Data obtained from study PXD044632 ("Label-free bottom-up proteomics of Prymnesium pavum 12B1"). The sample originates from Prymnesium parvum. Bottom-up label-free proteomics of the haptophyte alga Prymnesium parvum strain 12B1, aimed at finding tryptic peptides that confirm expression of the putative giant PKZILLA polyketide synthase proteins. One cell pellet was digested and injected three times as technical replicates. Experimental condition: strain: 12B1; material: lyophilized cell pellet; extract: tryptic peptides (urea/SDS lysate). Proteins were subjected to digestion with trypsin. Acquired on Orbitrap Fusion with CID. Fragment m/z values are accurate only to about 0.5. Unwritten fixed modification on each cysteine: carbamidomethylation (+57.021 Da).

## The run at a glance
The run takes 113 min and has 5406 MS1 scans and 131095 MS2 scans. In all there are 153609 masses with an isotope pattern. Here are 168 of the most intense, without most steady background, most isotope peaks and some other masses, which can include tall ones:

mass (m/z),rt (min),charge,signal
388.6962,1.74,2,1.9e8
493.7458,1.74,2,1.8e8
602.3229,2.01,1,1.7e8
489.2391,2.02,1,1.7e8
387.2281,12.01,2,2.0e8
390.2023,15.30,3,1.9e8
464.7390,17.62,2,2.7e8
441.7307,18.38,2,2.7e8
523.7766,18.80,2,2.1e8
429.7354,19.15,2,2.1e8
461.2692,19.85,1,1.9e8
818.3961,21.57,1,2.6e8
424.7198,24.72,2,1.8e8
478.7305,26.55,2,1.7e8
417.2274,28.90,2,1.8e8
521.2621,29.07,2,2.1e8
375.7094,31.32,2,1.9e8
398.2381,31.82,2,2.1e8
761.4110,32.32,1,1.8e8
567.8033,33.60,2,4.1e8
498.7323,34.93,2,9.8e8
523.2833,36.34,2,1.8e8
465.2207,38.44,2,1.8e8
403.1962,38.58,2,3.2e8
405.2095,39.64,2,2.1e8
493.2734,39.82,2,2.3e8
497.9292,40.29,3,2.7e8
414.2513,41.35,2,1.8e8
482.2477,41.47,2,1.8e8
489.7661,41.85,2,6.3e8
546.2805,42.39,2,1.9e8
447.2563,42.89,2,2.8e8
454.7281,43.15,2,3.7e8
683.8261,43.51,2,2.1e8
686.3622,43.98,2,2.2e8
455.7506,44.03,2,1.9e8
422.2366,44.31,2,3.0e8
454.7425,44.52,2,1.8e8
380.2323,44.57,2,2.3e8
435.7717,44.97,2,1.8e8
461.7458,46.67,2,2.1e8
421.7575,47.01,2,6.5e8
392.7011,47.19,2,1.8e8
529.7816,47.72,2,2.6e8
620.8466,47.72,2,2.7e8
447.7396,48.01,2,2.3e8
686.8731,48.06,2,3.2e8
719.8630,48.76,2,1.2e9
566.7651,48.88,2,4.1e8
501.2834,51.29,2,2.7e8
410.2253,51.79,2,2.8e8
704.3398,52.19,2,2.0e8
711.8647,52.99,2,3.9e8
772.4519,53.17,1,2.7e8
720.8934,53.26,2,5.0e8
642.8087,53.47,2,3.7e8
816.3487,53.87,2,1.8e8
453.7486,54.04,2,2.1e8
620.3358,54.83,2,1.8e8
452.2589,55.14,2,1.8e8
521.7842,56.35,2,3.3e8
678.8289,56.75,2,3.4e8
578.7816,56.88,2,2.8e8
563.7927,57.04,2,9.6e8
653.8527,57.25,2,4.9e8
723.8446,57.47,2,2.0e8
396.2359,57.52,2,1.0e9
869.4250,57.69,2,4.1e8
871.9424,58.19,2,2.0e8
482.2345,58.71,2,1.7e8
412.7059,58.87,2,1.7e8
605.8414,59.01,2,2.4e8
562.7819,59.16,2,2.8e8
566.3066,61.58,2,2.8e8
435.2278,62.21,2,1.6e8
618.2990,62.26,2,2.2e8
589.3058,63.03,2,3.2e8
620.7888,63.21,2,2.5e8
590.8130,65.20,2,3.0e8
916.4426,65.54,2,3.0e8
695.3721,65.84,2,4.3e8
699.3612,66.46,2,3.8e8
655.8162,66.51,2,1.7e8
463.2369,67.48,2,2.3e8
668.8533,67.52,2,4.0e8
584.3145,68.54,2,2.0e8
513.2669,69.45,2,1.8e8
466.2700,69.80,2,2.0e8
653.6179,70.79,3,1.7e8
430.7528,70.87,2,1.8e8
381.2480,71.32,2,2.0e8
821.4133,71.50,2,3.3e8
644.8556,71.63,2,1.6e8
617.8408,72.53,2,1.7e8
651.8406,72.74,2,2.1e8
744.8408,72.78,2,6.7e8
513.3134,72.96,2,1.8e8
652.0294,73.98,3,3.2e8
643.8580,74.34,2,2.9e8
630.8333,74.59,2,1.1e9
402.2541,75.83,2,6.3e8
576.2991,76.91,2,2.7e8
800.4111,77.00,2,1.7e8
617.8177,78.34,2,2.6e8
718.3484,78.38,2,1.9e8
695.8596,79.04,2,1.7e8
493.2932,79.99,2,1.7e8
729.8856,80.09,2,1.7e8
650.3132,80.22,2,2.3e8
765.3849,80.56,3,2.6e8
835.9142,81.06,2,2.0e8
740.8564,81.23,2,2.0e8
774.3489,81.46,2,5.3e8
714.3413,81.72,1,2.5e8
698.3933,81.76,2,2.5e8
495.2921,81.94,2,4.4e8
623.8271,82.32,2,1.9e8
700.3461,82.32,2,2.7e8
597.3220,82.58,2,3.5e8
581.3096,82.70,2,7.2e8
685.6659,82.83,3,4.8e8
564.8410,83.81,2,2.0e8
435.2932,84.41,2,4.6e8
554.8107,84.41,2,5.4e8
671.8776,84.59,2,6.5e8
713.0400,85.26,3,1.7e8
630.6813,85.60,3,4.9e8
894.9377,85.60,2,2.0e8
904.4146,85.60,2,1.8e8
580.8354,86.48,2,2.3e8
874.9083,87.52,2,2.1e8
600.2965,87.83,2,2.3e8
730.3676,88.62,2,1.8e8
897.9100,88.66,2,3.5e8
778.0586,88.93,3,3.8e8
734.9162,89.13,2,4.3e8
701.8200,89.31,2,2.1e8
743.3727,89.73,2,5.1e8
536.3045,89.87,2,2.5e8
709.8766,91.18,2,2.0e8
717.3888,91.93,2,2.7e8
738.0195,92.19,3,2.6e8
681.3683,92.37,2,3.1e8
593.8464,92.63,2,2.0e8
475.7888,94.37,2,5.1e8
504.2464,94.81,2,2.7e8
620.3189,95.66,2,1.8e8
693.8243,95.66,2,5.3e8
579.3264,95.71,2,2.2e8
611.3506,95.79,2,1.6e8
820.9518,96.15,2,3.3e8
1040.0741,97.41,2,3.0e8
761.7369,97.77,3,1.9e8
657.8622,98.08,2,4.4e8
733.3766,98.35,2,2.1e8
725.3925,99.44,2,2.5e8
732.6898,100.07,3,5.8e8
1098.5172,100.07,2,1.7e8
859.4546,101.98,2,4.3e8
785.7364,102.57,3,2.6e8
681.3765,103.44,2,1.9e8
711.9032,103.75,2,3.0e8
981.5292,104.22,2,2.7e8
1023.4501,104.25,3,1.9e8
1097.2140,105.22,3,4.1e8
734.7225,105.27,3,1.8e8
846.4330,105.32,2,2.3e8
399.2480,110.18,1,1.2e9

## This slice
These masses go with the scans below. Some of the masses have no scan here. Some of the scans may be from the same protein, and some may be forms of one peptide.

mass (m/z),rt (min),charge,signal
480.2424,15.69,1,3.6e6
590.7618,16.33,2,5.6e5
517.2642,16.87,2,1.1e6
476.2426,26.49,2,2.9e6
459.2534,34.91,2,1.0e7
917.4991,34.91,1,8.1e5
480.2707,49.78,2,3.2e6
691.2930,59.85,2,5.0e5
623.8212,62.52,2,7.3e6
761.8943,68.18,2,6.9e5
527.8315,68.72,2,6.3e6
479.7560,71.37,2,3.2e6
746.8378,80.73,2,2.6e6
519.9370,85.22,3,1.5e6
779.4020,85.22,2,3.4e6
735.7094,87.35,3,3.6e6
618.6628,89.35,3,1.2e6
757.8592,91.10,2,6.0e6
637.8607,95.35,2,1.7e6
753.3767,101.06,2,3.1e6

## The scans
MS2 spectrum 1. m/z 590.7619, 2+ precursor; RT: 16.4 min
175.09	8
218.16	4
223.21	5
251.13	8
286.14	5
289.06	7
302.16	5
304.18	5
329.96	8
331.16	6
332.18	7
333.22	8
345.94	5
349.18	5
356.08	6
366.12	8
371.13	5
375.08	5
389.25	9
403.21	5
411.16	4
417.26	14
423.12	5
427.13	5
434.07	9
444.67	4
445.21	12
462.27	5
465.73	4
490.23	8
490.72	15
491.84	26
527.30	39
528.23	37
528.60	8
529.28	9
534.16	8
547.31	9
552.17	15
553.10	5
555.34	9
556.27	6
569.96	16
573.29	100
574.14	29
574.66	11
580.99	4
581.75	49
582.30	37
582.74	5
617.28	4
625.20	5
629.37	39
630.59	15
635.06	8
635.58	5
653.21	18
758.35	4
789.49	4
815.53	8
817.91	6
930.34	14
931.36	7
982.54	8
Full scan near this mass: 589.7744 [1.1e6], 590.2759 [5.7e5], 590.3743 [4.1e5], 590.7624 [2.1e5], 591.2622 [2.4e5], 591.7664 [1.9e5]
Possible sequences:
1. YSDGETPQQR, probability 0.99
Source protein: ODAD1 central coiled coil region domain-containing protein (AB1Y20_016519, A0AB34ICV5)
Ions assigned:
175.09	8	y1
218.16	4	?
223.21	5	a2
251.13	8	b2
286.14	5	y2-NH3
289.06	7	?
302.16	5	?
304.18	5	?
329.96	8	?
331.16	6	?
332.18	7	?
333.22	8	?
345.94	5	?
349.18	5	?
356.08	6	?
366.12	8	b3
371.13	5	?
375.08	5	?
389.25	9	?
403.21	5	?
411.16	4	?
417.26	14	?
423.12	5	b4
427.13	5	?
434.07	9	?
444.67	4	?
445.21	12	?
462.27	5	?
465.73	4	y8++
490.23	8	?
490.72	15	?
491.84	26	?
527.30	39	?
528.23	37	?
528.60	8	?
529.28	9	?
534.16	8	b5-H2O
547.31	9	?
552.17	15	b5
553.10	5	b5 isotope
555.34	9	?
556.27	6	?
569.96	16	?
573.29	100	?
574.14	29	?
574.66	11	?
580.99	4	?
581.75	49	prec-H2O++
582.30	37	?
582.74	5	?
617.28	4	?
625.20	5	a6
629.37	39	y5
630.59	15	?
635.06	8	?
635.58	5	?
653.21	18	b6
758.35	4	y6
789.49	4	?
815.53	8	y7
817.91	6	?
930.34	14	y8
931.36	7	y8 isotope
982.54	8	?

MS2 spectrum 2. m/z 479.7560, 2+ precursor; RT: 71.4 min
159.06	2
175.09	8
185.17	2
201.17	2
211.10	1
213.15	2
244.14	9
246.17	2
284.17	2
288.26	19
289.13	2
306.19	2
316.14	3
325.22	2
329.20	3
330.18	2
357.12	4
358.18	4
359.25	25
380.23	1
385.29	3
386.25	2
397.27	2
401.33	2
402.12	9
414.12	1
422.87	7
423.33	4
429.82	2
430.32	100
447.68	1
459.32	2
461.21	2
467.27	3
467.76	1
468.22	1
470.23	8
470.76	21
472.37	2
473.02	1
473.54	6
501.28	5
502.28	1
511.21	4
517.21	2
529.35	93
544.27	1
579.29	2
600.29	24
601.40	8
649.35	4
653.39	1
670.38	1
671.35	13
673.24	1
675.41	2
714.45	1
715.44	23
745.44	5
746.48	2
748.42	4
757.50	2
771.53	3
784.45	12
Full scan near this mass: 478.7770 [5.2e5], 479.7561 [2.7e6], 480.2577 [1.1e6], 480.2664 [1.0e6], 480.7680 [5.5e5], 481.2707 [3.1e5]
Possible sequences:
1. GGEWVAALR, probability 0.99
Source protein: E1 ubiquitin-activating enzyme (AB1Y20_007179, A0AB34IWQ4)
Ions assigned:
159.06	2	?
175.09	8	y1
185.17	2	?
201.17	2	?
211.10	1	?
213.15	2	?
244.14	9	b3
246.17	2	?
284.17	2	?
288.26	19	y2
289.13	2	?
306.19	2	?
316.14	3	?
325.22	2	?
329.20	3	?
330.18	2	?
357.12	4	?
358.18	4	?
359.25	25	y3
380.23	1	?
385.29	3	?
386.25	2	?
397.27	2	?
401.33	2	?
402.12	9	a4
414.12	1	?
422.87	7	y7++
423.33	4	?
429.82	2	?
430.32	100	y4
447.68	1	?
459.32	2	?
461.21	2	?
467.27	3	?
467.76	1	?
468.22	1	?
470.23	8	?
470.76	21	prec-H2O++
472.37	2	?
473.02	1	?
473.54	6	?
501.28	5	a5
502.28	1	?
511.21	4	b5-H2O
517.21	2	?
529.35	93	y5
544.27	1	?
579.29	2	?
600.29	24	b6
601.40	8	b6 isotope
649.35	4	?
653.39	1	?
670.38	1	?
671.35	13	b7
673.24	1	?
675.41	2	?
714.45	1	?
715.44	23	y6
745.44	5	?
746.48	2	?
748.42	4	?
757.50	2	?
771.53	3	?
784.45	12	b8

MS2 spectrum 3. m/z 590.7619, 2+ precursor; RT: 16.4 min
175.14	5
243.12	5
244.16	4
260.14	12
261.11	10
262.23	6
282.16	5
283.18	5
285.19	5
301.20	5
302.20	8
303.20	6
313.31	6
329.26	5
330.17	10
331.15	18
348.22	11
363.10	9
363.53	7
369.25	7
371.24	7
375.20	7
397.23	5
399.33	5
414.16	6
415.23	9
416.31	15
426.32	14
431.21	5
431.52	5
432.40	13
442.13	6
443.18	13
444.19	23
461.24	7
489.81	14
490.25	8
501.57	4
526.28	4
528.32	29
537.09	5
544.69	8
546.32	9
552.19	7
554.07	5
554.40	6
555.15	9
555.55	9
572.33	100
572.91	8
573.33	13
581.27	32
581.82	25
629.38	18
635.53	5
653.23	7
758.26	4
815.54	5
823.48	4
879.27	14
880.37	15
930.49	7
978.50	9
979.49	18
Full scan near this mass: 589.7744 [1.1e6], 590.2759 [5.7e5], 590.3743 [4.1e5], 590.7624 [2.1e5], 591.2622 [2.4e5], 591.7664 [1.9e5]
The same precursor as scan 1 and at about the same time. The peaks in common include scan 1's b5, b6, y1, y5, y6, y7 and y8.
Possible sequences:
1. YSDGETPQQR, probability 0.99
Source protein: ODAD1 central coiled coil region domain-containing protein (AB1Y20_016519, A0AB34ICV5)
Ions assigned:
175.14	5	y1
243.12	5	?
244.16	4	?
260.14	12	?
261.11	10	?
262.23	6	?
282.16	5	?
283.18	5	?
285.19	5	y2-H2O
301.20	5	?
302.20	8	?
303.20	6	?
313.31	6	?
329.26	5	?
330.17	10	?
331.15	18	?
348.22	11	b3-H2O
363.10	9	?
363.53	7	?
369.25	7	?
371.24	7	?
375.20	7	?
397.23	5	?
399.33	5	?
414.16	6	y3-NH3
415.23	9	?
416.31	15	?
426.32	14	?
431.21	5	y3
431.52	5	?
432.40	13	?
442.13	6	?
443.18	13	?
444.19	23	?
461.24	7	?
489.81	14	?
490.25	8	?
501.57	4	?
526.28	4	?
528.32	29	y4
537.09	5	?
544.69	8	?
546.32	9	?
552.19	7	b5
554.07	5	?
554.40	6	?
555.15	9	?
555.55	9	?
572.33	100	?
572.91	8	?
573.33	13	?
581.27	32	prec-H2O++
581.82	25	?
629.38	18	y5
635.53	5	?
653.23	7	b6
758.26	4	y6
815.54	5	y7
823.48	4	?
879.27	14	?
880.37	15	?
930.49	7	y8
978.50	9	?
979.49	18	?

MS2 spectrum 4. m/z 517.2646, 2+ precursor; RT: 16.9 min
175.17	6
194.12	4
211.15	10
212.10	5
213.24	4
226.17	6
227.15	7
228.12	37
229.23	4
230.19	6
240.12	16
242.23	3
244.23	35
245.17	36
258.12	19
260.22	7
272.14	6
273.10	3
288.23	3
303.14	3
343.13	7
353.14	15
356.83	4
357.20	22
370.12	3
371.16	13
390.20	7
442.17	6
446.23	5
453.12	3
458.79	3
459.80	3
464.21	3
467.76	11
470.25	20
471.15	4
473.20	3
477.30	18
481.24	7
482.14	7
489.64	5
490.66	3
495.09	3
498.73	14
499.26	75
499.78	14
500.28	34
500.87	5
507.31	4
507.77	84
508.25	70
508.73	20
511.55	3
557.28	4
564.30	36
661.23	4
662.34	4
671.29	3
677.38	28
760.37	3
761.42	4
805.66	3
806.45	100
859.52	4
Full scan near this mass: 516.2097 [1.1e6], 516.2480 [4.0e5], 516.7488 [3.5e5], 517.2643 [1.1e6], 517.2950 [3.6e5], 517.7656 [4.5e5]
Possible sequences:
1. VQELSSSQR, probability 0.99
Source protein: EF-hand domain-containing protein (AB1Y20_002503, A0AB34J852)
Ions assigned:
175.17	6	y1
194.12	4	?
211.15	10	b2-NH3
212.10	5	?
213.24	4	?
226.17	6	?
227.15	7	?
228.12	37	b2
229.23	4	?
230.19	6	?
240.12	16	?
242.23	3	?
244.23	35	?
245.17	36	?
258.12	19	?
260.22	7	?
272.14	6	?
273.10	3	?
288.23	3	?
303.14	3	y2
343.13	7	?
353.14	15	?
356.83	4	?
357.20	22	b3
370.12	3	?
371.16	13	?
390.20	7	y3
442.17	6	?
446.23	5	?
453.12	3	?
458.79	3	?
459.80	3	?
464.21	3	?
467.76	11	y8++
470.25	20	b4
471.15	4	b4 isotope
473.20	3	?
477.30	18	y4
481.24	7	?
482.14	7	?
489.64	5	?
490.66	3	?
495.09	3	?
498.73	14	?
499.26	75	?
499.78	14	?
500.28	34	?
500.87	5	?
507.31	4	?
507.77	84	prec-H2O++
508.25	70	?
508.73	20	?
511.55	3	?
557.28	4	b5
564.30	36	y5
661.23	4	?
662.34	4	?
671.29	3	?
677.38	28	y6
760.37	3	?
761.42	4	?
805.66	3	?
806.45	100	y7
859.52	4	b8

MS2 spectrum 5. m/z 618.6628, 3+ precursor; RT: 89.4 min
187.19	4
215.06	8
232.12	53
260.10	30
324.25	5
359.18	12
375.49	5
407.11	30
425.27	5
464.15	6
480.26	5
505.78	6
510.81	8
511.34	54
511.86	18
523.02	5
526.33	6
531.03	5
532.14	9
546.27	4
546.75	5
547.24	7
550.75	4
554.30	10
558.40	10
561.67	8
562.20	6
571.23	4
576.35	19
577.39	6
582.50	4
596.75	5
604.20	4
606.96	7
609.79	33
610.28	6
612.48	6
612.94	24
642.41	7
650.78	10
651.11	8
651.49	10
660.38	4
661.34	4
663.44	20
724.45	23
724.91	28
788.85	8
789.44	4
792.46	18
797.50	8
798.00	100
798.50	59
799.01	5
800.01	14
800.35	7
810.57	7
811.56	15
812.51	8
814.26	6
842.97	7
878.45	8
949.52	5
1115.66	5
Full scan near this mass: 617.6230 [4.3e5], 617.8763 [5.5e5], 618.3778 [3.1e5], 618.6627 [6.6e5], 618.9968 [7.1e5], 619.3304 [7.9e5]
Possible sequences:
1. CVFFGKPLLESGTLGTK, probability 0.99
Source protein: E1 ubiquitin-activating enzyme (AB1Y20_007179, A0AB34IWQ4)
Ions assigned:
187.19	4	?
215.06	8	?
232.12	53	a2
260.10	30	b2
324.25	5	?
359.18	12	?
375.49	5	?
407.11	30	b3
425.27	5	?
464.15	6	?
480.26	5	?
505.78	6	?
510.81	8	?
511.34	54	?
511.86	18	?
523.02	5	?
526.33	6	?
531.03	5	?
532.14	9	b9++
546.27	4	?
546.75	5	?
547.24	7	?
550.75	4	?
554.30	10	b4
558.40	10	y11++ or y6-H2O
561.67	8	?
562.20	6	?
571.23	4	?
576.35	19	y6
577.39	6	y6 isotope
582.50	4	?
596.75	5	?
604.20	4	?
606.96	7	?
609.79	33	?
610.28	6	?
612.48	6	?
612.94	24	prec-H2O+++
642.41	7	?
650.78	10	y13++
651.11	8	?
651.49	10	?
660.38	4	?
661.34	4	?
663.44	20	y7
724.45	23	?
724.91	28	y14++
788.85	8	?
789.44	4	?
792.46	18	y8
797.50	8	?
798.00	100	y15++
798.50	59	?
799.01	5	?
800.01	14	?
800.35	7	?
810.57	7	?
811.56	15	?
812.51	8	?
814.26	6	?
842.97	7	?
878.45	8	?
949.52	5	b8
1115.66	5	y11

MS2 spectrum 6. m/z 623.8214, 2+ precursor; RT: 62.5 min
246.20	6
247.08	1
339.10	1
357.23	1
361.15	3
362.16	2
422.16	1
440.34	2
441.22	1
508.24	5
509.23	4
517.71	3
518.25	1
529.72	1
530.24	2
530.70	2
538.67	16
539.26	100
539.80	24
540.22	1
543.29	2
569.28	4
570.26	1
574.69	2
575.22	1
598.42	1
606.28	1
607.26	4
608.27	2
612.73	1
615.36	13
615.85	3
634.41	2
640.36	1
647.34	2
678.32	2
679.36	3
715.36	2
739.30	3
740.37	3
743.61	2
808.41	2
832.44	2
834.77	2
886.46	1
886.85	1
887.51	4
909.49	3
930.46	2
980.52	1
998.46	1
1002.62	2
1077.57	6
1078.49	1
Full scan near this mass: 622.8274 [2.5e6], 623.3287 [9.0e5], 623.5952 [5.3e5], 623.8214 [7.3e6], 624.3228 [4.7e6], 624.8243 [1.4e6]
Possible sequences:
1. VAPATEAVFDAR, probability 0.99
Source protein: E1 ubiquitin-activating enzyme (AB1Y20_007179, A0AB34IWQ4)
Ions assigned:
246.20	6	y2
247.08	1	?
339.10	1	?
357.23	1	?
361.15	3	y3
362.16	2	?
422.16	1	?
440.34	2	b5
441.22	1	?
508.24	5	y4
509.23	4	?
517.71	3	?
518.25	1	?
529.72	1	?
530.24	2	?
530.70	2	?
538.67	16	?
539.26	100	y10++
539.80	24	?
540.22	1	?
543.29	2	?
569.28	4	b6
570.26	1	b6 isotope
574.69	2	?
575.22	1	?
598.42	1	?
606.28	1	?
607.26	4	y5
608.27	2	?
612.73	1	?
615.36	13	?
615.85	3	?
634.41	2	?
640.36	1	?
647.34	2	?
678.32	2	?
679.36	3	?
715.36	2	?
739.30	3	b8
740.37	3	?
743.61	2	?
808.41	2	?
832.44	2	?
834.77	2	?
886.46	1	?
886.85	1	?
887.51	4	?
909.49	3	?
930.46	2	?
980.52	1	?
998.46	1	?
1002.62	2	?
1077.57	6	?
1078.49	1	?

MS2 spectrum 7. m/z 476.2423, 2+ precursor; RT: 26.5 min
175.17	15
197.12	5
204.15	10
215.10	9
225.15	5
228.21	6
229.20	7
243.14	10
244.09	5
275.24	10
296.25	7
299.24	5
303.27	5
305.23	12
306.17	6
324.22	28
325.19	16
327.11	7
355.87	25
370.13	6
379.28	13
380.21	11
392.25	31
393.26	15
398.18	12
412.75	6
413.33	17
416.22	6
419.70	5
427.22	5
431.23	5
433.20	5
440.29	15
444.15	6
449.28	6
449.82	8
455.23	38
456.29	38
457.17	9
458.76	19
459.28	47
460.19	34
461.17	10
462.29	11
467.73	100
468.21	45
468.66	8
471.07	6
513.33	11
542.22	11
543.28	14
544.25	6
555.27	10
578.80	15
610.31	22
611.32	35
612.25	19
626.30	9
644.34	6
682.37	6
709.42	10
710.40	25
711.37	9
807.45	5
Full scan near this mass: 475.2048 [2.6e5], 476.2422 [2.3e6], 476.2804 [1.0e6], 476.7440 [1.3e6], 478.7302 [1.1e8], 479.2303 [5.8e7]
Possible sequences:
1. EIVMSSTGK, probability 0.80
Source protein: E1 ubiquitin-activating enzyme (AB1Y20_007179, A0AB34IWQ4), if the peptide is right
Ions assigned:
175.17	15	?
197.12	5	?
204.15	10	y2
215.10	9	a2
225.15	5	b2-H2O
228.21	6	?
229.20	7	?
243.14	10	b2
244.09	5	?
275.24	10	?
296.25	7	?
299.24	5	?
303.27	5	?
305.23	12	y3
306.17	6	?
324.22	28	b3-H2O
325.19	16	?
327.11	7	?
355.87	25	?
370.13	6	?
379.28	13	?
380.21	11	?
392.25	31	y4
393.26	15	?
398.18	12	?
412.75	6	?
413.33	17	?
416.22	6	?
419.70	5	?
427.22	5	?
431.23	5	?
433.20	5	?
440.29	15	?
444.15	6	?
449.28	6	?
449.82	8	?
455.23	38	b4-H2O
456.29	38	?
457.17	9	?
458.76	19	?
459.28	47	?
460.19	34	?
461.17	10	?
462.29	11	y5-NH3
467.73	100	prec-H2O++
468.21	45	prec-NH3++
468.66	8	?
471.07	6	?
513.33	11	?
542.22	11	b5-H2O
543.28	14	?
544.25	6	?
555.27	10	?
578.80	15	?
610.31	22	y6
611.32	35	?
612.25	19	?
626.30	9	?
644.34	6	?
682.37	6	?
709.42	10	y7
710.40	25	?
711.37	9	?
807.45	5	?

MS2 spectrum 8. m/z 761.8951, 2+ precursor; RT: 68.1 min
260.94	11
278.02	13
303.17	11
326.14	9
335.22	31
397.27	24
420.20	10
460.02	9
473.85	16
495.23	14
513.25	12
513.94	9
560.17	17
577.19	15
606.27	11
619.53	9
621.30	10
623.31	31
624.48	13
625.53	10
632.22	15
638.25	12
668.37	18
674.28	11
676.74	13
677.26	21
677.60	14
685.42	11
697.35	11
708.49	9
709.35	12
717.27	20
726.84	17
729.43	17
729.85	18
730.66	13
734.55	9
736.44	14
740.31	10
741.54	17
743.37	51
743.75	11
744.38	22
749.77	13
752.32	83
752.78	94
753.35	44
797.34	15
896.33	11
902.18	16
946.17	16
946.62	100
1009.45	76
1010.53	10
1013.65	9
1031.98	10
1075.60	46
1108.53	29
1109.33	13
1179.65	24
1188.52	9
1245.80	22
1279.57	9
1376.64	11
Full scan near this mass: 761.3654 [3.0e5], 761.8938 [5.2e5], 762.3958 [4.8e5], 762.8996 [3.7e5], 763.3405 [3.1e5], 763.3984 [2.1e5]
Possible sequences:
1. NYGIEPIDKFQAK, probability 0.99
Source protein: E1 ubiquitin-activating enzyme (AB1Y20_007179, A0AB34IWQ4)
Ions assigned:
260.94	11	?
278.02	13	b2
303.17	11	?
326.14	9	?
335.22	31	b3
397.27	24	?
420.20	10	a4
460.02	9	?
473.85	16	y8++
495.23	14	?
513.25	12	?
513.94	9	?
560.17	17	b5-NH3
577.19	15	b5
606.27	11	?
619.53	9	?
621.30	10	y5
623.31	31	y11++
624.48	13	?
625.53	10	?
632.22	15	?
638.25	12	?
668.37	18	?
674.28	11	b6
676.74	13	?
677.26	21	?
677.60	14	?
685.42	11	?
697.35	11	?
708.49	9	?
709.35	12	?
717.27	20	?
726.84	17	?
729.43	17	?
729.85	18	?
730.66	13	?
734.55	9	?
736.44	14	y6
740.31	10	?
741.54	17	?
743.37	51	?
743.75	11	?
744.38	22	?
749.77	13	?
752.32	83	?
752.78	94	prec-H2O++
753.35	44	?
797.34	15	?
896.33	11	?
902.18	16	?
946.17	16	?
946.62	100	y8
1009.45	76	?
1010.53	10	?
1013.65	9	?
1031.98	10	?
1075.60	46	y9
1108.53	29	?
1109.33	13	?
1179.65	24	?
1188.52	9	y10
1245.80	22	y11
1279.57	9	?
1376.64	11	b12

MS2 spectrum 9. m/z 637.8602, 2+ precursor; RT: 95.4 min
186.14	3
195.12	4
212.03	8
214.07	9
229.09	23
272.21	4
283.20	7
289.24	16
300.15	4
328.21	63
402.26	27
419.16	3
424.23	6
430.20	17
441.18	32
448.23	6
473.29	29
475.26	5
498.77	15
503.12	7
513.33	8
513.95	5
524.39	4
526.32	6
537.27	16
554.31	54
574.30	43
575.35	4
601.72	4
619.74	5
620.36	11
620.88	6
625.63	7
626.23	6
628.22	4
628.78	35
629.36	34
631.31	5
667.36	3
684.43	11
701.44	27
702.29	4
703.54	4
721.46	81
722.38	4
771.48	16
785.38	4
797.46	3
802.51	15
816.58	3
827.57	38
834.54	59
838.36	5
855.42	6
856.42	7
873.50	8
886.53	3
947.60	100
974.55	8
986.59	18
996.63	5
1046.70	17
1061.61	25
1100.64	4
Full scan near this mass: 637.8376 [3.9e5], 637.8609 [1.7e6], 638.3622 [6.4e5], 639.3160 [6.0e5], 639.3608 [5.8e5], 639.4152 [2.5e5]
Possible sequences:
1. NNVLLFTALNR, probability 0.99
Source protein: Inositol oxygenase (AB1Y20_004057, A0AB34J9G8)
Ions assigned:
186.14	3	?
195.12	4	?
212.03	8	b2-NH3
214.07	9	?
229.09	23	b2
272.21	4	y2-NH3
283.20	7	?
289.24	16	y2
300.15	4	a3
328.21	63	b3
402.26	27	y3
419.16	3	?
424.23	6	b4-NH3
430.20	17	?
441.18	32	b4
448.23	6	?
473.29	29	y4
475.26	5	?
498.77	15	?
503.12	7	?
513.33	8	?
513.95	5	?
524.39	4	?
526.32	6	a5
537.27	16	b5-NH3
554.31	54	b5
574.30	43	y5
575.35	4	y5 isotope
601.72	4	?
619.74	5	?
620.36	11	?
620.88	6	?
625.63	7	?
626.23	6	?
628.22	4	?
628.78	35	prec-H2O++
629.36	34	?
631.31	5	?
667.36	3	?
684.43	11	b6-NH3
701.44	27	b6
702.29	4	b6 isotope
703.54	4	?
721.46	81	y6
722.38	4	y6 isotope
771.48	16	?
785.38	4	b7-NH3
797.46	3	?
802.51	15	b7
816.58	3	y7-H2O
827.57	38	?
834.54	59	y7
838.36	5	?
855.42	6	b8-H2O
856.42	7	b8-NH3
873.50	8	b8
886.53	3	?
947.60	100	y8
974.55	8	?
986.59	18	b9
996.63	5	?
1046.70	17	y9
1061.61	25	?
1100.64	4	b10

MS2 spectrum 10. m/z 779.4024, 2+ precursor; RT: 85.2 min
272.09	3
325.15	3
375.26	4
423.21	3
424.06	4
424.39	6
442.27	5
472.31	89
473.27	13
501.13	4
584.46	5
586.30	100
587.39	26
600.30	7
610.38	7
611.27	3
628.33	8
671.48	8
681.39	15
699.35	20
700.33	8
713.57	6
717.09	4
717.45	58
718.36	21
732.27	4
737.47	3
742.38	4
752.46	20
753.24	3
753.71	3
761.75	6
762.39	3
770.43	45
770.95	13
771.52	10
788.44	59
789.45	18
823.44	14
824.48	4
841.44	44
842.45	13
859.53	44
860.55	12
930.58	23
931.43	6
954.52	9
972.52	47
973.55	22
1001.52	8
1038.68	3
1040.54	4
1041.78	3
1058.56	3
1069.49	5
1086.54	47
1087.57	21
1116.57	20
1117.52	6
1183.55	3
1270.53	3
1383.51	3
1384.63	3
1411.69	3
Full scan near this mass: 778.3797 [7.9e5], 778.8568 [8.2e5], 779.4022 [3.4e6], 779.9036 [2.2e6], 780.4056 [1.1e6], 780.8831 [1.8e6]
Possible sequences:
1. SLAAVDAAAAMNPSLR, probability 0.99
Source protein: E1 ubiquitin-activating enzyme (AB1Y20_007179, A0AB34IWQ4)
Ions assigned:
272.09	3	b3
325.15	3	b4-H2O
375.26	4	y3
423.21	3	?
424.06	4	?
424.39	6	b5-H2O
442.27	5	b5
472.31	89	y4
473.27	13	y4 isotope
501.13	4	?
584.46	5	?
586.30	100	y5
587.39	26	y5 isotope
600.30	7	a7
610.38	7	b7-H2O
611.27	3	b7-H2O isotope
628.33	8	b7
671.48	8	?
681.39	15	b8-H2O
699.35	20	b8
700.33	8	?
713.57	6	?
717.09	4	?
717.45	58	y6
718.36	21	y6 isotope
732.27	4	?
737.47	3	?
742.38	4	a9
752.46	20	b9-H2O
753.24	3	?
753.71	3	?
761.75	6	?
762.39	3	?
770.43	45	?
770.95	13	?
771.52	10	?
788.44	59	y7
789.45	18	y7 isotope
823.44	14	b10-H2O
824.48	4	?
841.44	44	b10
842.45	13	?
859.53	44	y8
860.55	12	y8 isotope
930.58	23	y9
931.43	6	y9 isotope
954.52	9	b11-H2O
972.52	47	b11
973.55	22	b11 isotope
1001.52	8	y10
1038.68	3	?
1040.54	4	?
1041.78	3	?
1058.56	3	a12
1069.49	5	b12-NH3
1086.54	47	b12
1087.57	21	b12 isotope
1116.57	20	y11
1117.52	6	y11 isotope
1183.55	3	b13
1270.53	3	b14
1383.51	3	?
1384.63	3	?
1411.69	3	?

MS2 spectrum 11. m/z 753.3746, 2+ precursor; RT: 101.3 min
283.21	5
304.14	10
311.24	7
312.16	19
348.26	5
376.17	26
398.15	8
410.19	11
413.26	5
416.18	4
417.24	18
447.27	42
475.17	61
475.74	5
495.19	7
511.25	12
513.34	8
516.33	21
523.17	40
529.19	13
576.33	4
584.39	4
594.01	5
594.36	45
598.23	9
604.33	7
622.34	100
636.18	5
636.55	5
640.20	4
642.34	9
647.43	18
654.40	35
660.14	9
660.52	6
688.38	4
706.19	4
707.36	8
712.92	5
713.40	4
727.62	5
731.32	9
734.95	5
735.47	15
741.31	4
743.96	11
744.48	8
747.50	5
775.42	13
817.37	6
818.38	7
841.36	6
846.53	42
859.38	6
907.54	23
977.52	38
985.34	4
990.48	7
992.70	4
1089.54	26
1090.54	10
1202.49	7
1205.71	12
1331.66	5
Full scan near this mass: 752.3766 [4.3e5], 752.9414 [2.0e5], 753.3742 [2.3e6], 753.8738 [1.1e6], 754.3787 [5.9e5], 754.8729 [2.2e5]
Possible sequences:
1. TGAADLMAQMVIER, probability 0.99
Source protein: Uncharacterized protein (AB1Y20_008690, A0AB34IUK6)
Ions assigned:
283.21	5	b4-H2O
304.14	10	y2
311.24	7	?
312.16	19	?
348.26	5	?
376.17	26	?
398.15	8	b5-H2O
410.19	11	?
413.26	5	?
416.18	4	b5
417.24	18	y3
447.27	42	?
475.17	61	?
475.74	5	?
495.19	7	?
511.25	12	b6-H2O
513.34	8	?
516.33	21	y4
523.17	40	?
529.19	13	b6
576.33	4	?
584.39	4	?
594.01	5	?
594.36	45	y10-H2O++
598.23	9	?
604.33	7	?
622.34	100	?
636.18	5	?
636.55	5	?
640.20	4	?
642.34	9	b7-H2O
647.43	18	y5
654.40	35	?
660.14	9	?
660.52	6	?
688.38	4	?
706.19	4	?
707.36	8	?
712.92	5	?
713.40	4	b8-H2O
727.62	5	?
731.32	9	b8
734.95	5	?
735.47	15	?
741.31	4	?
743.96	11	?
744.48	8	prec-H2O++
747.50	5	?
775.42	13	y6
817.37	6	?
818.38	7	?
841.36	6	b9-H2O
846.53	42	y7
859.38	6	b9
907.54	23	?
977.52	38	y8
985.34	4	?
990.48	7	b10
992.70	4	?
1089.54	26	b11
1090.54	10	y9
1202.49	7	b12
1205.71	12	y10
1331.66	5	b13

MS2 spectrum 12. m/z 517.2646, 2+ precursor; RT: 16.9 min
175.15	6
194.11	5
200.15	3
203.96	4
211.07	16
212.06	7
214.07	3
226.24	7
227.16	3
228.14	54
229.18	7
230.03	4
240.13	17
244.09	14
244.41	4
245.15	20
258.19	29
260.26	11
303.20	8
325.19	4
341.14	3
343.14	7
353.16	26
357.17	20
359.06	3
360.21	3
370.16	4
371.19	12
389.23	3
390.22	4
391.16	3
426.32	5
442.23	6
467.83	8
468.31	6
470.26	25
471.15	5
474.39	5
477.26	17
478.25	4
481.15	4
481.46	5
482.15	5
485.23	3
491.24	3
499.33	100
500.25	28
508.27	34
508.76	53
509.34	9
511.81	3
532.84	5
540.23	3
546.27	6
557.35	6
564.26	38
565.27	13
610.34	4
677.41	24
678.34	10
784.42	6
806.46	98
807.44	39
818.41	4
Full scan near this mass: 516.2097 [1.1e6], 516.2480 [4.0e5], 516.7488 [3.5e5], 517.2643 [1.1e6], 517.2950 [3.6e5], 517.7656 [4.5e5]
Same precursor as scan 4 and at about the same time. Recurring here: that scan's b5, y1, y2, y3, y4, y5, y6 and y7.
Possible sequences:
1. VQELSSSQR, probability 0.99
Source protein: EF-hand domain-containing protein (AB1Y20_002503, A0AB34J852)
Ions assigned:
175.15	6	y1
194.11	5	?
200.15	3	a2
203.96	4	?
211.07	16	b2-NH3
212.06	7	?
214.07	3	?
226.24	7	?
227.16	3	?
228.14	54	b2
229.18	7	?
230.03	4	?
240.13	17	?
244.09	14	?
244.41	4	?
245.15	20	?
258.19	29	?
260.26	11	?
303.20	8	y2
325.19	4	?
341.14	3	?
343.14	7	?
353.16	26	?
357.17	20	b3
359.06	3	?
360.21	3	?
370.16	4	?
371.19	12	?
389.23	3	?
390.22	4	y3
391.16	3	?
426.32	5	?
442.23	6	a4
467.83	8	?
468.31	6	?
470.26	25	b4
471.15	5	b4 isotope
474.39	5	?
477.26	17	y4
478.25	4	y4 isotope
481.15	4	?
481.46	5	?
482.15	5	?
485.23	3	?
491.24	3	?
499.33	100	?
500.25	28	?
508.27	34	?
508.76	53	prec-H2O++
509.34	9	?
511.81	3	?
532.84	5	?
540.23	3	b5-NH3
546.27	6	y5-H2O
557.35	6	b5
564.26	38	y5
565.27	13	y5 isotope
610.34	4	?
677.41	24	y6
678.34	10	y6 isotope
784.42	6	?
806.46	98	y7
807.44	39	y7 isotope
818.41	4	?

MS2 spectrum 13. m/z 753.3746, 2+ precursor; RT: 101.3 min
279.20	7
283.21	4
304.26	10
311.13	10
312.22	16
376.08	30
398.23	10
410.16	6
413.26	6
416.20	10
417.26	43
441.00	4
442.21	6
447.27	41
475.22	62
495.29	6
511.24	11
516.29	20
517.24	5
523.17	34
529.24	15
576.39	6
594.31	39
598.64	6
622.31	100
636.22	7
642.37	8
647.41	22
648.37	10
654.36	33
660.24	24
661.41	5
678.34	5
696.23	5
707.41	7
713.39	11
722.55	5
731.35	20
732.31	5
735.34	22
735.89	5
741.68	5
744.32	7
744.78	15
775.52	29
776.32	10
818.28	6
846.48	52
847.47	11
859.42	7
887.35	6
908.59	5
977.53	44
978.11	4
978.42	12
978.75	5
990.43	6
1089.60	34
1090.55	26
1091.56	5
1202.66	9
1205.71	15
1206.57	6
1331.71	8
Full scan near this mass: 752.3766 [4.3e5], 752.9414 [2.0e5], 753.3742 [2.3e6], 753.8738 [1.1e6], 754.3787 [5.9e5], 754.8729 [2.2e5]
The same precursor as scan 11 and at about the same time. Shared peaks include that scan's y3, y4, y5, y6, y7, y8, y9 and y10.
Possible sequences:
1. TGAADLMAQMVIER, probability 0.99
Source protein: Uncharacterized protein (AB1Y20_008690, A0AB34IUK6)
Ions assigned:
279.20	7	?
283.21	4	b4-H2O
304.26	10	y2
311.13	10	?
312.22	16	?
376.08	30	?
398.23	10	b5-H2O
410.16	6	?
413.26	6	?
416.20	10	b5
417.26	43	y3
441.00	4	?
442.21	6	?
447.27	41	?
475.22	62	?
495.29	6	?
511.24	11	b6-H2O
516.29	20	y4
517.24	5	y4 isotope
523.17	34	?
529.24	15	b6
576.39	6	?
594.31	39	y10-H2O++
598.64	6	?
622.31	100	?
636.22	7	?
642.37	8	b7-H2O
647.41	22	y5
648.37	10	y5 isotope
654.36	33	?
660.24	24	b7
661.41	5	b7 isotope
678.34	5	?
696.23	5	?
707.41	7	?
713.39	11	b8-H2O
722.55	5	?
731.35	20	b8
732.31	5	b8 isotope
735.34	22	?
735.89	5	?
741.68	5	?
744.32	7	prec-H2O++
744.78	15	?
775.52	29	y6
776.32	10	?
818.28	6	?
846.48	52	y7
847.47	11	y7 isotope
859.42	7	b9
887.35	6	?
908.59	5	?
977.53	44	y8
978.11	4	?
978.42	12	?
978.75	5	?
990.43	6	b10
1089.60	34	b11
1090.55	26	y9
1091.56	5	y9 isotope
1202.66	9	b12
1205.71	15	y10
1206.57	6	y10 isotope
1331.71	8	b13

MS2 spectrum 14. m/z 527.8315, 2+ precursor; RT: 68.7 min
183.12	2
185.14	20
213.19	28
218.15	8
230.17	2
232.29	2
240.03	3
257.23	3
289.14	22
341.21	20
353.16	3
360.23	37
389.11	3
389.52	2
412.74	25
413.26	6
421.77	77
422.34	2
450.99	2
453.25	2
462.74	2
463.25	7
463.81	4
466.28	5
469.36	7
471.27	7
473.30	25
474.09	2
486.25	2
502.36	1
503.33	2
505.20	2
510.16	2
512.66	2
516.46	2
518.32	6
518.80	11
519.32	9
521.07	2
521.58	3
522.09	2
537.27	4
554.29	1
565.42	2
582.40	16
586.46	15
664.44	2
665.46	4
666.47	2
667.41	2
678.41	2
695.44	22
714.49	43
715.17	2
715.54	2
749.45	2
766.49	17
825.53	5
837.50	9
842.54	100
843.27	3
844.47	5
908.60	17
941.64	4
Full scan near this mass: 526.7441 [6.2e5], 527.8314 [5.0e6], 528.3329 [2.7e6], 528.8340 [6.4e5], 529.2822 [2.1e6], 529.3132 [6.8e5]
Possible sequences:
1. IVQQLLAAAK, probability 0.99
Source protein: E1 ubiquitin-activating enzyme (AB1Y20_007179, A0AB34IWQ4)
Ions assigned:
183.12	2	?
185.14	20	a2
213.19	28	b2
218.15	8	y2
230.17	2	?
232.29	2	?
240.03	3	?
257.23	3	?
289.14	22	y3
341.21	20	b3
353.16	3	?
360.23	37	y4
389.11	3	?
389.52	2	?
412.74	25	?
413.26	6	?
421.77	77	y8++
422.34	2	?
450.99	2	?
453.25	2	?
462.74	2	?
463.25	7	?
463.81	4	?
466.28	5	?
469.36	7	b4
471.27	7	y9++
473.30	25	y5
474.09	2	?
486.25	2	?
502.36	1	?
503.33	2	?
505.20	2	?
510.16	2	?
512.66	2	?
516.46	2	?
518.32	6	?
518.80	11	prec-H2O++
519.32	9	?
521.07	2	?
521.58	3	?
522.09	2	?
537.27	4	?
554.29	1	?
565.42	2	?
582.40	16	b5
586.46	15	y6
664.44	2	?
665.46	4	?
666.47	2	?
667.41	2	?
678.41	2	b6-NH3
695.44	22	b6
714.49	43	y7
715.17	2	?
715.54	2	?
749.45	2	?
766.49	17	b7
825.53	5	y8-NH3
837.50	9	b8
842.54	100	y8
843.27	3	?
844.47	5	?
908.60	17	b9
941.64	4	y9

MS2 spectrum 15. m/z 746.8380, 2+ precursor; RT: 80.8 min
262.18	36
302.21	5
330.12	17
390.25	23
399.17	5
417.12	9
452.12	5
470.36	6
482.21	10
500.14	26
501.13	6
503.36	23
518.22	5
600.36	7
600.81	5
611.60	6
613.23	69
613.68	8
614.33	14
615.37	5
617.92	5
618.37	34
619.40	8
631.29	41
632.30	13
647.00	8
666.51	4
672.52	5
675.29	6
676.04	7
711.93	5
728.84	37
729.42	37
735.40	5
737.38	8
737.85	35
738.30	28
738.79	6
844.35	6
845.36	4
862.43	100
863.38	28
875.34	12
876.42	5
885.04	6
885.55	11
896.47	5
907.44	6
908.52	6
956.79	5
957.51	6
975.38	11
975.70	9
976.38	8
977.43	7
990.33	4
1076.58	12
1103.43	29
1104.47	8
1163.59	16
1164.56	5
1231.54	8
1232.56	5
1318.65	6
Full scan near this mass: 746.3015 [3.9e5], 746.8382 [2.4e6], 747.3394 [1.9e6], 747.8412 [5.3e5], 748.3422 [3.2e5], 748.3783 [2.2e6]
Possible sequences:
1. (+42.01)-TDASTIDEDLQSR, probability 0.99
Source protein: E1 ubiquitin-activating enzyme (AB1Y20_007179, A0AB34IWQ4)
Ions assigned:
262.18	36	y2
302.21	5	a3
330.12	17	b3
390.25	23	y3
399.17	5	b4-H2O
417.12	9	b4
452.12	5	?
470.36	6	?
482.21	10	?
500.14	26	b5-H2O
501.13	6	b5-H2O isotope
503.36	23	y4
518.22	5	b5
600.36	7	y5-H2O
600.81	5	?
611.60	6	?
613.23	69	b6-H2O
613.68	8	?
614.33	14	?
615.37	5	?
617.92	5	y11++
618.37	34	y5
619.40	8	y5 isotope
631.29	41	b6
632.30	13	b6 isotope
647.00	8	?
666.51	4	?
672.52	5	?
675.29	6	?
676.04	7	?
711.93	5	?
728.84	37	?
729.42	37	?
735.40	5	?
737.38	8	?
737.85	35	prec-H2O++
738.30	28	?
738.79	6	?
844.35	6	y7-H2O
845.36	4	?
862.43	100	y7
863.38	28	y7 isotope
875.34	12	b8
876.42	5	b8 isotope
885.04	6	?
885.55	11	?
896.47	5	?
907.44	6	?
908.52	6	?
956.79	5	?
957.51	6	y8-H2O
975.38	11	y8
975.70	9	?
976.38	8	?
977.43	7	?
990.33	4	b9
1076.58	12	y9
1103.43	29	b10
1104.47	8	b10 isotope
1163.59	16	y10
1164.56	5	y10 isotope
1231.54	8	b11
1232.56	5	b11 isotope
1318.65	6	b12

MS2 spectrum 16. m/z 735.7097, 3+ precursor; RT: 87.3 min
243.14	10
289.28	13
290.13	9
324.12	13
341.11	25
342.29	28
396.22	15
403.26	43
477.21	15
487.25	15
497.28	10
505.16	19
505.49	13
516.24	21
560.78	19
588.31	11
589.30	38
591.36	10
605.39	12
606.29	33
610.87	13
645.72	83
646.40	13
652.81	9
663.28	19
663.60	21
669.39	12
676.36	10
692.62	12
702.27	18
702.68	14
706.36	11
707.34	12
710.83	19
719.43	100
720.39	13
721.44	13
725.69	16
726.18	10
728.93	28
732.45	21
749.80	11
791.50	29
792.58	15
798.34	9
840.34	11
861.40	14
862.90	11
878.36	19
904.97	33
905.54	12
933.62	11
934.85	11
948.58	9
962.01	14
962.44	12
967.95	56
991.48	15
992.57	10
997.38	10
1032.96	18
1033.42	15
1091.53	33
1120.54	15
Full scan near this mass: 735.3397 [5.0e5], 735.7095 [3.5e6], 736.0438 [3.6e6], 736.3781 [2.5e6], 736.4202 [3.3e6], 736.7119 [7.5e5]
Possible sequences: unknown

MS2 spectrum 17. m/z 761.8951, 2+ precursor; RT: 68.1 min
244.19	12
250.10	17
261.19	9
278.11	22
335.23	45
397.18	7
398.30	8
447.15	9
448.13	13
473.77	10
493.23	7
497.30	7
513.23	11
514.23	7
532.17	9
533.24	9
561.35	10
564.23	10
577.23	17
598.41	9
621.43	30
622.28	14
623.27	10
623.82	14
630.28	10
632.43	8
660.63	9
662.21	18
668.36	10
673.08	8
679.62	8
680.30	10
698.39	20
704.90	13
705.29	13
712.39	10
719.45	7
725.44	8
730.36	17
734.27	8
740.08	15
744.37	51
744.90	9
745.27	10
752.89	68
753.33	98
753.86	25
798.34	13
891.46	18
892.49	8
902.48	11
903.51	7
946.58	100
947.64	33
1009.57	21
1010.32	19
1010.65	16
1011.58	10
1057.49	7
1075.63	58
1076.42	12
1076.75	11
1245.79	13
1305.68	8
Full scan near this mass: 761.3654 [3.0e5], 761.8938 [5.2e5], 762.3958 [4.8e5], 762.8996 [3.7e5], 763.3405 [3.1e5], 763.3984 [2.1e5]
The same precursor as scan 8 and at about the same time. The peaks in common include scan 8's b2, b3, b5, y5, y8, y8++, y9 and y11.
Possible sequences:
1. NYGIEPIDKFQAK, probability 0.99
Source protein: E1 ubiquitin-activating enzyme (AB1Y20_007179, A0AB34IWQ4)
Ions assigned:
244.19	12	?
250.10	17	a2
261.19	9	b2-NH3
278.11	22	b2
335.23	45	b3
397.18	7	?
398.30	8	?
447.15	9	?
448.13	13	b4
473.77	10	y8++
493.23	7	y4
497.30	7	?
513.23	11	?
514.23	7	?
532.17	9	?
533.24	9	?
561.35	10	?
564.23	10	?
577.23	17	b5
598.41	9	?
621.43	30	y5
622.28	14	y5 isotope
623.27	10	?
623.82	14	?
630.28	10	?
632.43	8	?
660.63	9	?
662.21	18	?
668.36	10	?
673.08	8	?
679.62	8	?
680.30	10	?
698.39	20	?
704.90	13	y12++
705.29	13	?
712.39	10	?
719.45	7	y6-NH3
725.44	8	?
730.36	17	?
734.27	8	?
740.08	15	?
744.37	51	?
744.90	9	?
745.27	10	?
752.89	68	?
753.33	98	prec-H2O++
753.86	25	?
798.34	13	?
891.46	18	?
892.49	8	?
902.48	11	b8
903.51	7	b8 isotope
946.58	100	y8
947.64	33	y8 isotope
1009.57	21	?
1010.32	19	?
1010.65	16	?
1011.58	10	?
1057.49	7	y9-H2O
1075.63	58	y9
1076.42	12	?
1076.75	11	?
1245.79	13	y11
1305.68	8	b11

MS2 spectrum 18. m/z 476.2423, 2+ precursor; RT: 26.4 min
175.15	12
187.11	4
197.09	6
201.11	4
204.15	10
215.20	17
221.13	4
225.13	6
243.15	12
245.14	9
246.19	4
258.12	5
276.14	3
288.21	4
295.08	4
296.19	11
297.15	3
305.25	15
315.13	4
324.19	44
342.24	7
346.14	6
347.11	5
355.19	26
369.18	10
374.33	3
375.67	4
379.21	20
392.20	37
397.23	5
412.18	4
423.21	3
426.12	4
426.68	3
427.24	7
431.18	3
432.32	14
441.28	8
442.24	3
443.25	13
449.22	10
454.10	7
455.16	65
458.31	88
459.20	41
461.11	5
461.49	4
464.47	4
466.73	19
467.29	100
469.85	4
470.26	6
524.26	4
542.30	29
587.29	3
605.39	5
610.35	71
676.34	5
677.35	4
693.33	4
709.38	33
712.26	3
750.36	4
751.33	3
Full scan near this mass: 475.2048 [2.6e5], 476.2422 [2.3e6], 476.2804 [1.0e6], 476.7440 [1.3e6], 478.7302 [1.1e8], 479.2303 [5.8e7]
Possible sequences:
1. EIVMSSTGK, probability 0.80
Source protein: E1 ubiquitin-activating enzyme (AB1Y20_007179, A0AB34IWQ4), if the peptide is right
Ions assigned:
175.15	12	?
187.11	4	y2-NH3
197.09	6	?
201.11	4	?
204.15	10	y2
215.20	17	a2
221.13	4	?
225.13	6	b2-H2O
243.15	12	b2
245.14	9	?
246.19	4	?
258.12	5	?
276.14	3	?
288.21	4	y3-NH3
295.08	4	?
296.19	11	?
297.15	3	?
305.25	15	y3
315.13	4	?
324.19	44	b3-H2O
342.24	7	b3
346.14	6	?
347.11	5	?
355.19	26	y7++
369.18	10	?
374.33	3	?
375.67	4	?
379.21	20	?
392.20	37	y4
397.23	5	?
412.18	4	?
423.21	3	?
426.12	4	?
426.68	3	?
427.24	7	?
431.18	3	?
432.32	14	?
441.28	8	?
442.24	3	?
443.25	13	?
449.22	10	?
454.10	7	?
455.16	65	b4-H2O
458.31	88	?
459.20	41	?
461.11	5	?
461.49	4	?
464.47	4	?
466.73	19	?
467.29	100	prec-H2O++
469.85	4	?
470.26	6	?
524.26	4	?
542.30	29	b5-H2O
587.29	3	?
605.39	5	?
610.35	71	y6
676.34	5	?
677.35	4	?
693.33	4	?
709.38	33	y7
712.26	3	?
750.36	4	?
751.33	3	?

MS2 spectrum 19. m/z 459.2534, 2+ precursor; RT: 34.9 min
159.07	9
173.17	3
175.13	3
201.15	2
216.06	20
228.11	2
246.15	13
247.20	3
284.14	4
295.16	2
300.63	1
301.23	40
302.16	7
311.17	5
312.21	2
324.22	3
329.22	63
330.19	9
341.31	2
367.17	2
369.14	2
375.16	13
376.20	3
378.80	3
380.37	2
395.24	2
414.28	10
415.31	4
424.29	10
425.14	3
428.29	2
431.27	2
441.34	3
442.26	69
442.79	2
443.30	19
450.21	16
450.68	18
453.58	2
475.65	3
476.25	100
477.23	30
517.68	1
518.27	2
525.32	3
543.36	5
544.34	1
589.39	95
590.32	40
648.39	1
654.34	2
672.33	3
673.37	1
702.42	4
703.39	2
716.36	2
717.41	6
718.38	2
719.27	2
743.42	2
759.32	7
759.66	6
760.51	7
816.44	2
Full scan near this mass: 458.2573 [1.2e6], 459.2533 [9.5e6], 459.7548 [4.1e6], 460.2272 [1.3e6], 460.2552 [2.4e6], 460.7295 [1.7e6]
Possible sequences:
1. TGGLITEAR, probability 0.99
Source protein: E1 ubiquitin-activating enzyme (AB1Y20_007179, A0AB34IWQ4)
Ions assigned:
159.07	9	b2
173.17	3	?
175.13	3	y1
201.15	2	?
216.06	20	b3
228.11	2	y2-H2O
246.15	13	y2
247.20	3	?
284.14	4	?
295.16	2	?
300.63	1	?
301.23	40	a4
302.16	7	?
311.17	5	b4-H2O
312.21	2	?
324.22	3	?
329.22	63	b4
330.19	9	?
341.31	2	?
367.17	2	?
369.14	2	?
375.16	13	y3
376.20	3	y3 isotope
378.80	3	?
380.37	2	y7++
395.24	2	?
414.28	10	a5
415.31	4	?
424.29	10	b5-H2O
425.14	3	b5-H2O isotope
428.29	2	?
431.27	2	?
441.34	3	?
442.26	69	b5
442.79	2	?
443.30	19	?
450.21	16	prec-H2O++
450.68	18	?
453.58	2	?
475.65	3	?
476.25	100	y4
477.23	30	y4 isotope
517.68	1	?
518.27	2	?
525.32	3	b6-H2O
543.36	5	b6
544.34	1	b6 isotope
589.39	95	y5
590.32	40	y5 isotope
648.39	1	?
654.34	2	b7-H2O
672.33	3	b7
673.37	1	b7 isotope
702.42	4	y6
703.39	2	y6 isotope
716.36	2	?
717.41	6	?
718.38	2	?
719.27	2	?
743.42	2	b8
759.32	7	?
759.66	6	?
760.51	7	?
816.44	2	y8

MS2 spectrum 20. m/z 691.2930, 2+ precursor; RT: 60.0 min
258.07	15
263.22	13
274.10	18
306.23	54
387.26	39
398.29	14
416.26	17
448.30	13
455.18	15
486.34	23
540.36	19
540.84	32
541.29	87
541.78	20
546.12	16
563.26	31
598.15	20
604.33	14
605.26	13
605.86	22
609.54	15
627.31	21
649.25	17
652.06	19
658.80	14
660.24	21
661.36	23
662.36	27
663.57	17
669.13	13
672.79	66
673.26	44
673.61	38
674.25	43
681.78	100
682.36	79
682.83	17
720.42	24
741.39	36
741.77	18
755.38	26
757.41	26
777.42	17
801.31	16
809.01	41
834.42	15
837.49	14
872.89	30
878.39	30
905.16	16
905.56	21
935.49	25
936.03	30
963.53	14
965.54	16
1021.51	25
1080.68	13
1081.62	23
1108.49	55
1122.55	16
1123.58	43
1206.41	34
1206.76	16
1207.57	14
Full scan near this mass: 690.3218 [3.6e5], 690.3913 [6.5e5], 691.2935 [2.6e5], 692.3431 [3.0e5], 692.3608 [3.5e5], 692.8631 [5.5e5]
Possible sequences:
1. SSVSDEDVDSWR, probability 0.99
Source protein: Non-specific serine/threonine protein kinase (AB1Y20_010389, A0AB34IQY6)
Ions assigned:
258.07	15	?
263.22	13	?
274.10	18	b3
306.23	54	?
387.26	39	?
398.29	14	?
416.26	17	?
448.30	13	y3
455.18	15	?
486.34	23	?
540.36	19	?
540.84	32	?
541.29	87	?
541.78	20	?
546.12	16	?
563.26	31	y4
598.15	20	?
604.33	14	y10++
605.26	13	?
605.86	22	?
609.54	15	?
627.31	21	?
649.25	17	?
652.06	19	?
658.80	14	?
660.24	21	?
661.36	23	?
662.36	27	y5
663.57	17	?
669.13	13	?
672.79	66	?
673.26	44	?
673.61	38	?
674.25	43	?
681.78	100	?
682.36	79	prec-H2O++
682.83	17	?
720.42	24	b7
741.39	36	?
741.77	18	?
755.38	26	?
757.41	26	?
777.42	17	y6
801.31	16	b8-H2O
809.01	41	?
834.42	15	?
837.49	14	?
872.89	30	?
878.39	30	?
905.16	16	?
905.56	21	?
935.49	25	?
936.03	30	?
963.53	14	?
965.54	16	?
1021.51	25	y8
1080.68	13	?
1081.62	23	?
1108.49	55	y9
1122.55	16	?
1123.58	43	?
1206.41	34	?
1206.76	16	?
1207.57	14	y10 or b11

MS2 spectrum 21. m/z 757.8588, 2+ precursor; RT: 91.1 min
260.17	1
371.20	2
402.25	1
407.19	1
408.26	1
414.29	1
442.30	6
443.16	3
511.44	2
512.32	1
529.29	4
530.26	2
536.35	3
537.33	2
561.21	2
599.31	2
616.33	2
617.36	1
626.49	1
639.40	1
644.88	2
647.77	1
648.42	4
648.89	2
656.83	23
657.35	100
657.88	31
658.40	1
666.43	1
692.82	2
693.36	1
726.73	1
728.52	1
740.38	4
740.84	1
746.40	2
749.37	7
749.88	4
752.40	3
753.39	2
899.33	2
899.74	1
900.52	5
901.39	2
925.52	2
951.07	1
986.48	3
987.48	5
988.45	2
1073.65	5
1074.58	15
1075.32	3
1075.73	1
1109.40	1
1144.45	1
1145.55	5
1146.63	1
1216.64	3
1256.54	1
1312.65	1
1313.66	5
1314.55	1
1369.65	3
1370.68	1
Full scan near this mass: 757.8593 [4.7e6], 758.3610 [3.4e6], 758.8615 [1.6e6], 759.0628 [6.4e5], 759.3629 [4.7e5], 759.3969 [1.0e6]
Possible sequences:
1. MAPAASSFSEEFLK, probability 0.99
Source protein: E1 ubiquitin-activating enzyme (AB1Y20_007179, A0AB34IWQ4)
Ions assigned:
260.17	1	?
371.20	2	b4
402.25	1	?
407.19	1	?
408.26	1	?
414.29	1	?
442.30	6	b5
443.16	3	?
511.44	2	?
512.32	1	?
529.29	4	b6
530.26	2	?
536.35	3	y4
537.33	2	?
561.21	2	?
599.31	2	?
616.33	2	?
617.36	1	?
626.49	1	?
639.40	1	?
644.88	2	?
647.77	1	?
648.42	4	?
648.89	2	?
656.83	23	y12++
657.35	100	?
657.88	31	?
658.40	1	?
666.43	1	?
692.82	2	?
693.36	1	?
726.73	1	?
728.52	1	?
740.38	4	?
740.84	1	?
746.40	2	?
749.37	7	?
749.88	4	?
752.40	3	y6
753.39	2	?
899.33	2	?
899.74	1	?
900.52	5	?
901.39	2	?
925.52	2	?
951.07	1	?
986.48	3	y8
987.48	5	?
988.45	2	?
1073.65	5	y9
1074.58	15	?
1075.32	3	?
1075.73	1	?
1109.40	1	?
1144.45	1	?
1145.55	5	?
1146.63	1	?
1216.64	3	?
1256.54	1	?
1312.65	1	?
1313.66	5	?
1314.55	1	?
1369.65	3	?
1370.68	1	?

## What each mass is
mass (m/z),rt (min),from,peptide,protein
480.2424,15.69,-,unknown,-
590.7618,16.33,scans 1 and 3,YSDGETPQQR,ODAD1 central coiled coil region domain-containing protein (A0AB34ICV5)
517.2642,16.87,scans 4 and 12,VQELSSSQR,EF-hand domain-containing protein (A0AB34J852)
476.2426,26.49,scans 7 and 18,EIVMSSTGK (uncertain),"E1 ubiquitin-activating enzyme (A0AB34IWQ4), if the peptide is right"
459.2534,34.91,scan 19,TGGLITEAR,E1 ubiquitin-activating enzyme (A0AB34IWQ4)
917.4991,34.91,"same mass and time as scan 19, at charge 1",TGGLITEAR,E1 ubiquitin-activating enzyme (A0AB34IWQ4)
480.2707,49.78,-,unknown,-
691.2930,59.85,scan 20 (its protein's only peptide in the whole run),SSVSDEDVDSWR,Non-specific serine/threonine protein kinase (A0AB34IQY6) (rests on one peptide)
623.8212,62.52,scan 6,VAPATEAVFDAR,E1 ubiquitin-activating enzyme (A0AB34IWQ4)
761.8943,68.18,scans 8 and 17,NYGIEPIDKFQAK,E1 ubiquitin-activating enzyme (A0AB34IWQ4)
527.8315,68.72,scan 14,IVQQLLAAAK,E1 ubiquitin-activating enzyme (A0AB34IWQ4)
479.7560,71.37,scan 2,GGEWVAALR,E1 ubiquitin-activating enzyme (A0AB34IWQ4)
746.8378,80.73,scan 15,(+42.01)-TDASTIDEDLQSR,E1 ubiquitin-activating enzyme (A0AB34IWQ4)
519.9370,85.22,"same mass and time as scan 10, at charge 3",SLAAVDAAAAMNPSLR,E1 ubiquitin-activating enzyme (A0AB34IWQ4)
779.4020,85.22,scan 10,SLAAVDAAAAMNPSLR,E1 ubiquitin-activating enzyme (A0AB34IWQ4)
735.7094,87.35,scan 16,unknown,-
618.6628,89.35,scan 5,CVFFGKPLLESGTLGTK,E1 ubiquitin-activating enzyme (A0AB34IWQ4)
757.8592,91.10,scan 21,MAPAASSFSEEFLK,E1 ubiquitin-activating enzyme (A0AB34IWQ4)
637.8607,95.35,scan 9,NNVLLFTALNR,Inositol oxygenase (A0AB34J9G8)
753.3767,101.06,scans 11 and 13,TGAADLMAQMVIER,Uncharacterized protein (A0AB34IUK6)

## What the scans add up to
- Scans 2, 5, 6, 8, 10, 14, 15, 17, 19 and 21: 9 peptides of E1 ubiquitin-activating enzyme (AB1Y20_007179, A0AB34IWQ4). These scans cover residues 2-14, 260-268, 296-309, 527-542, 550-561, 586-602, 668-676, 854-863 and 899-911 of its 1103 residues. Scans 7 and 18 may belong here too.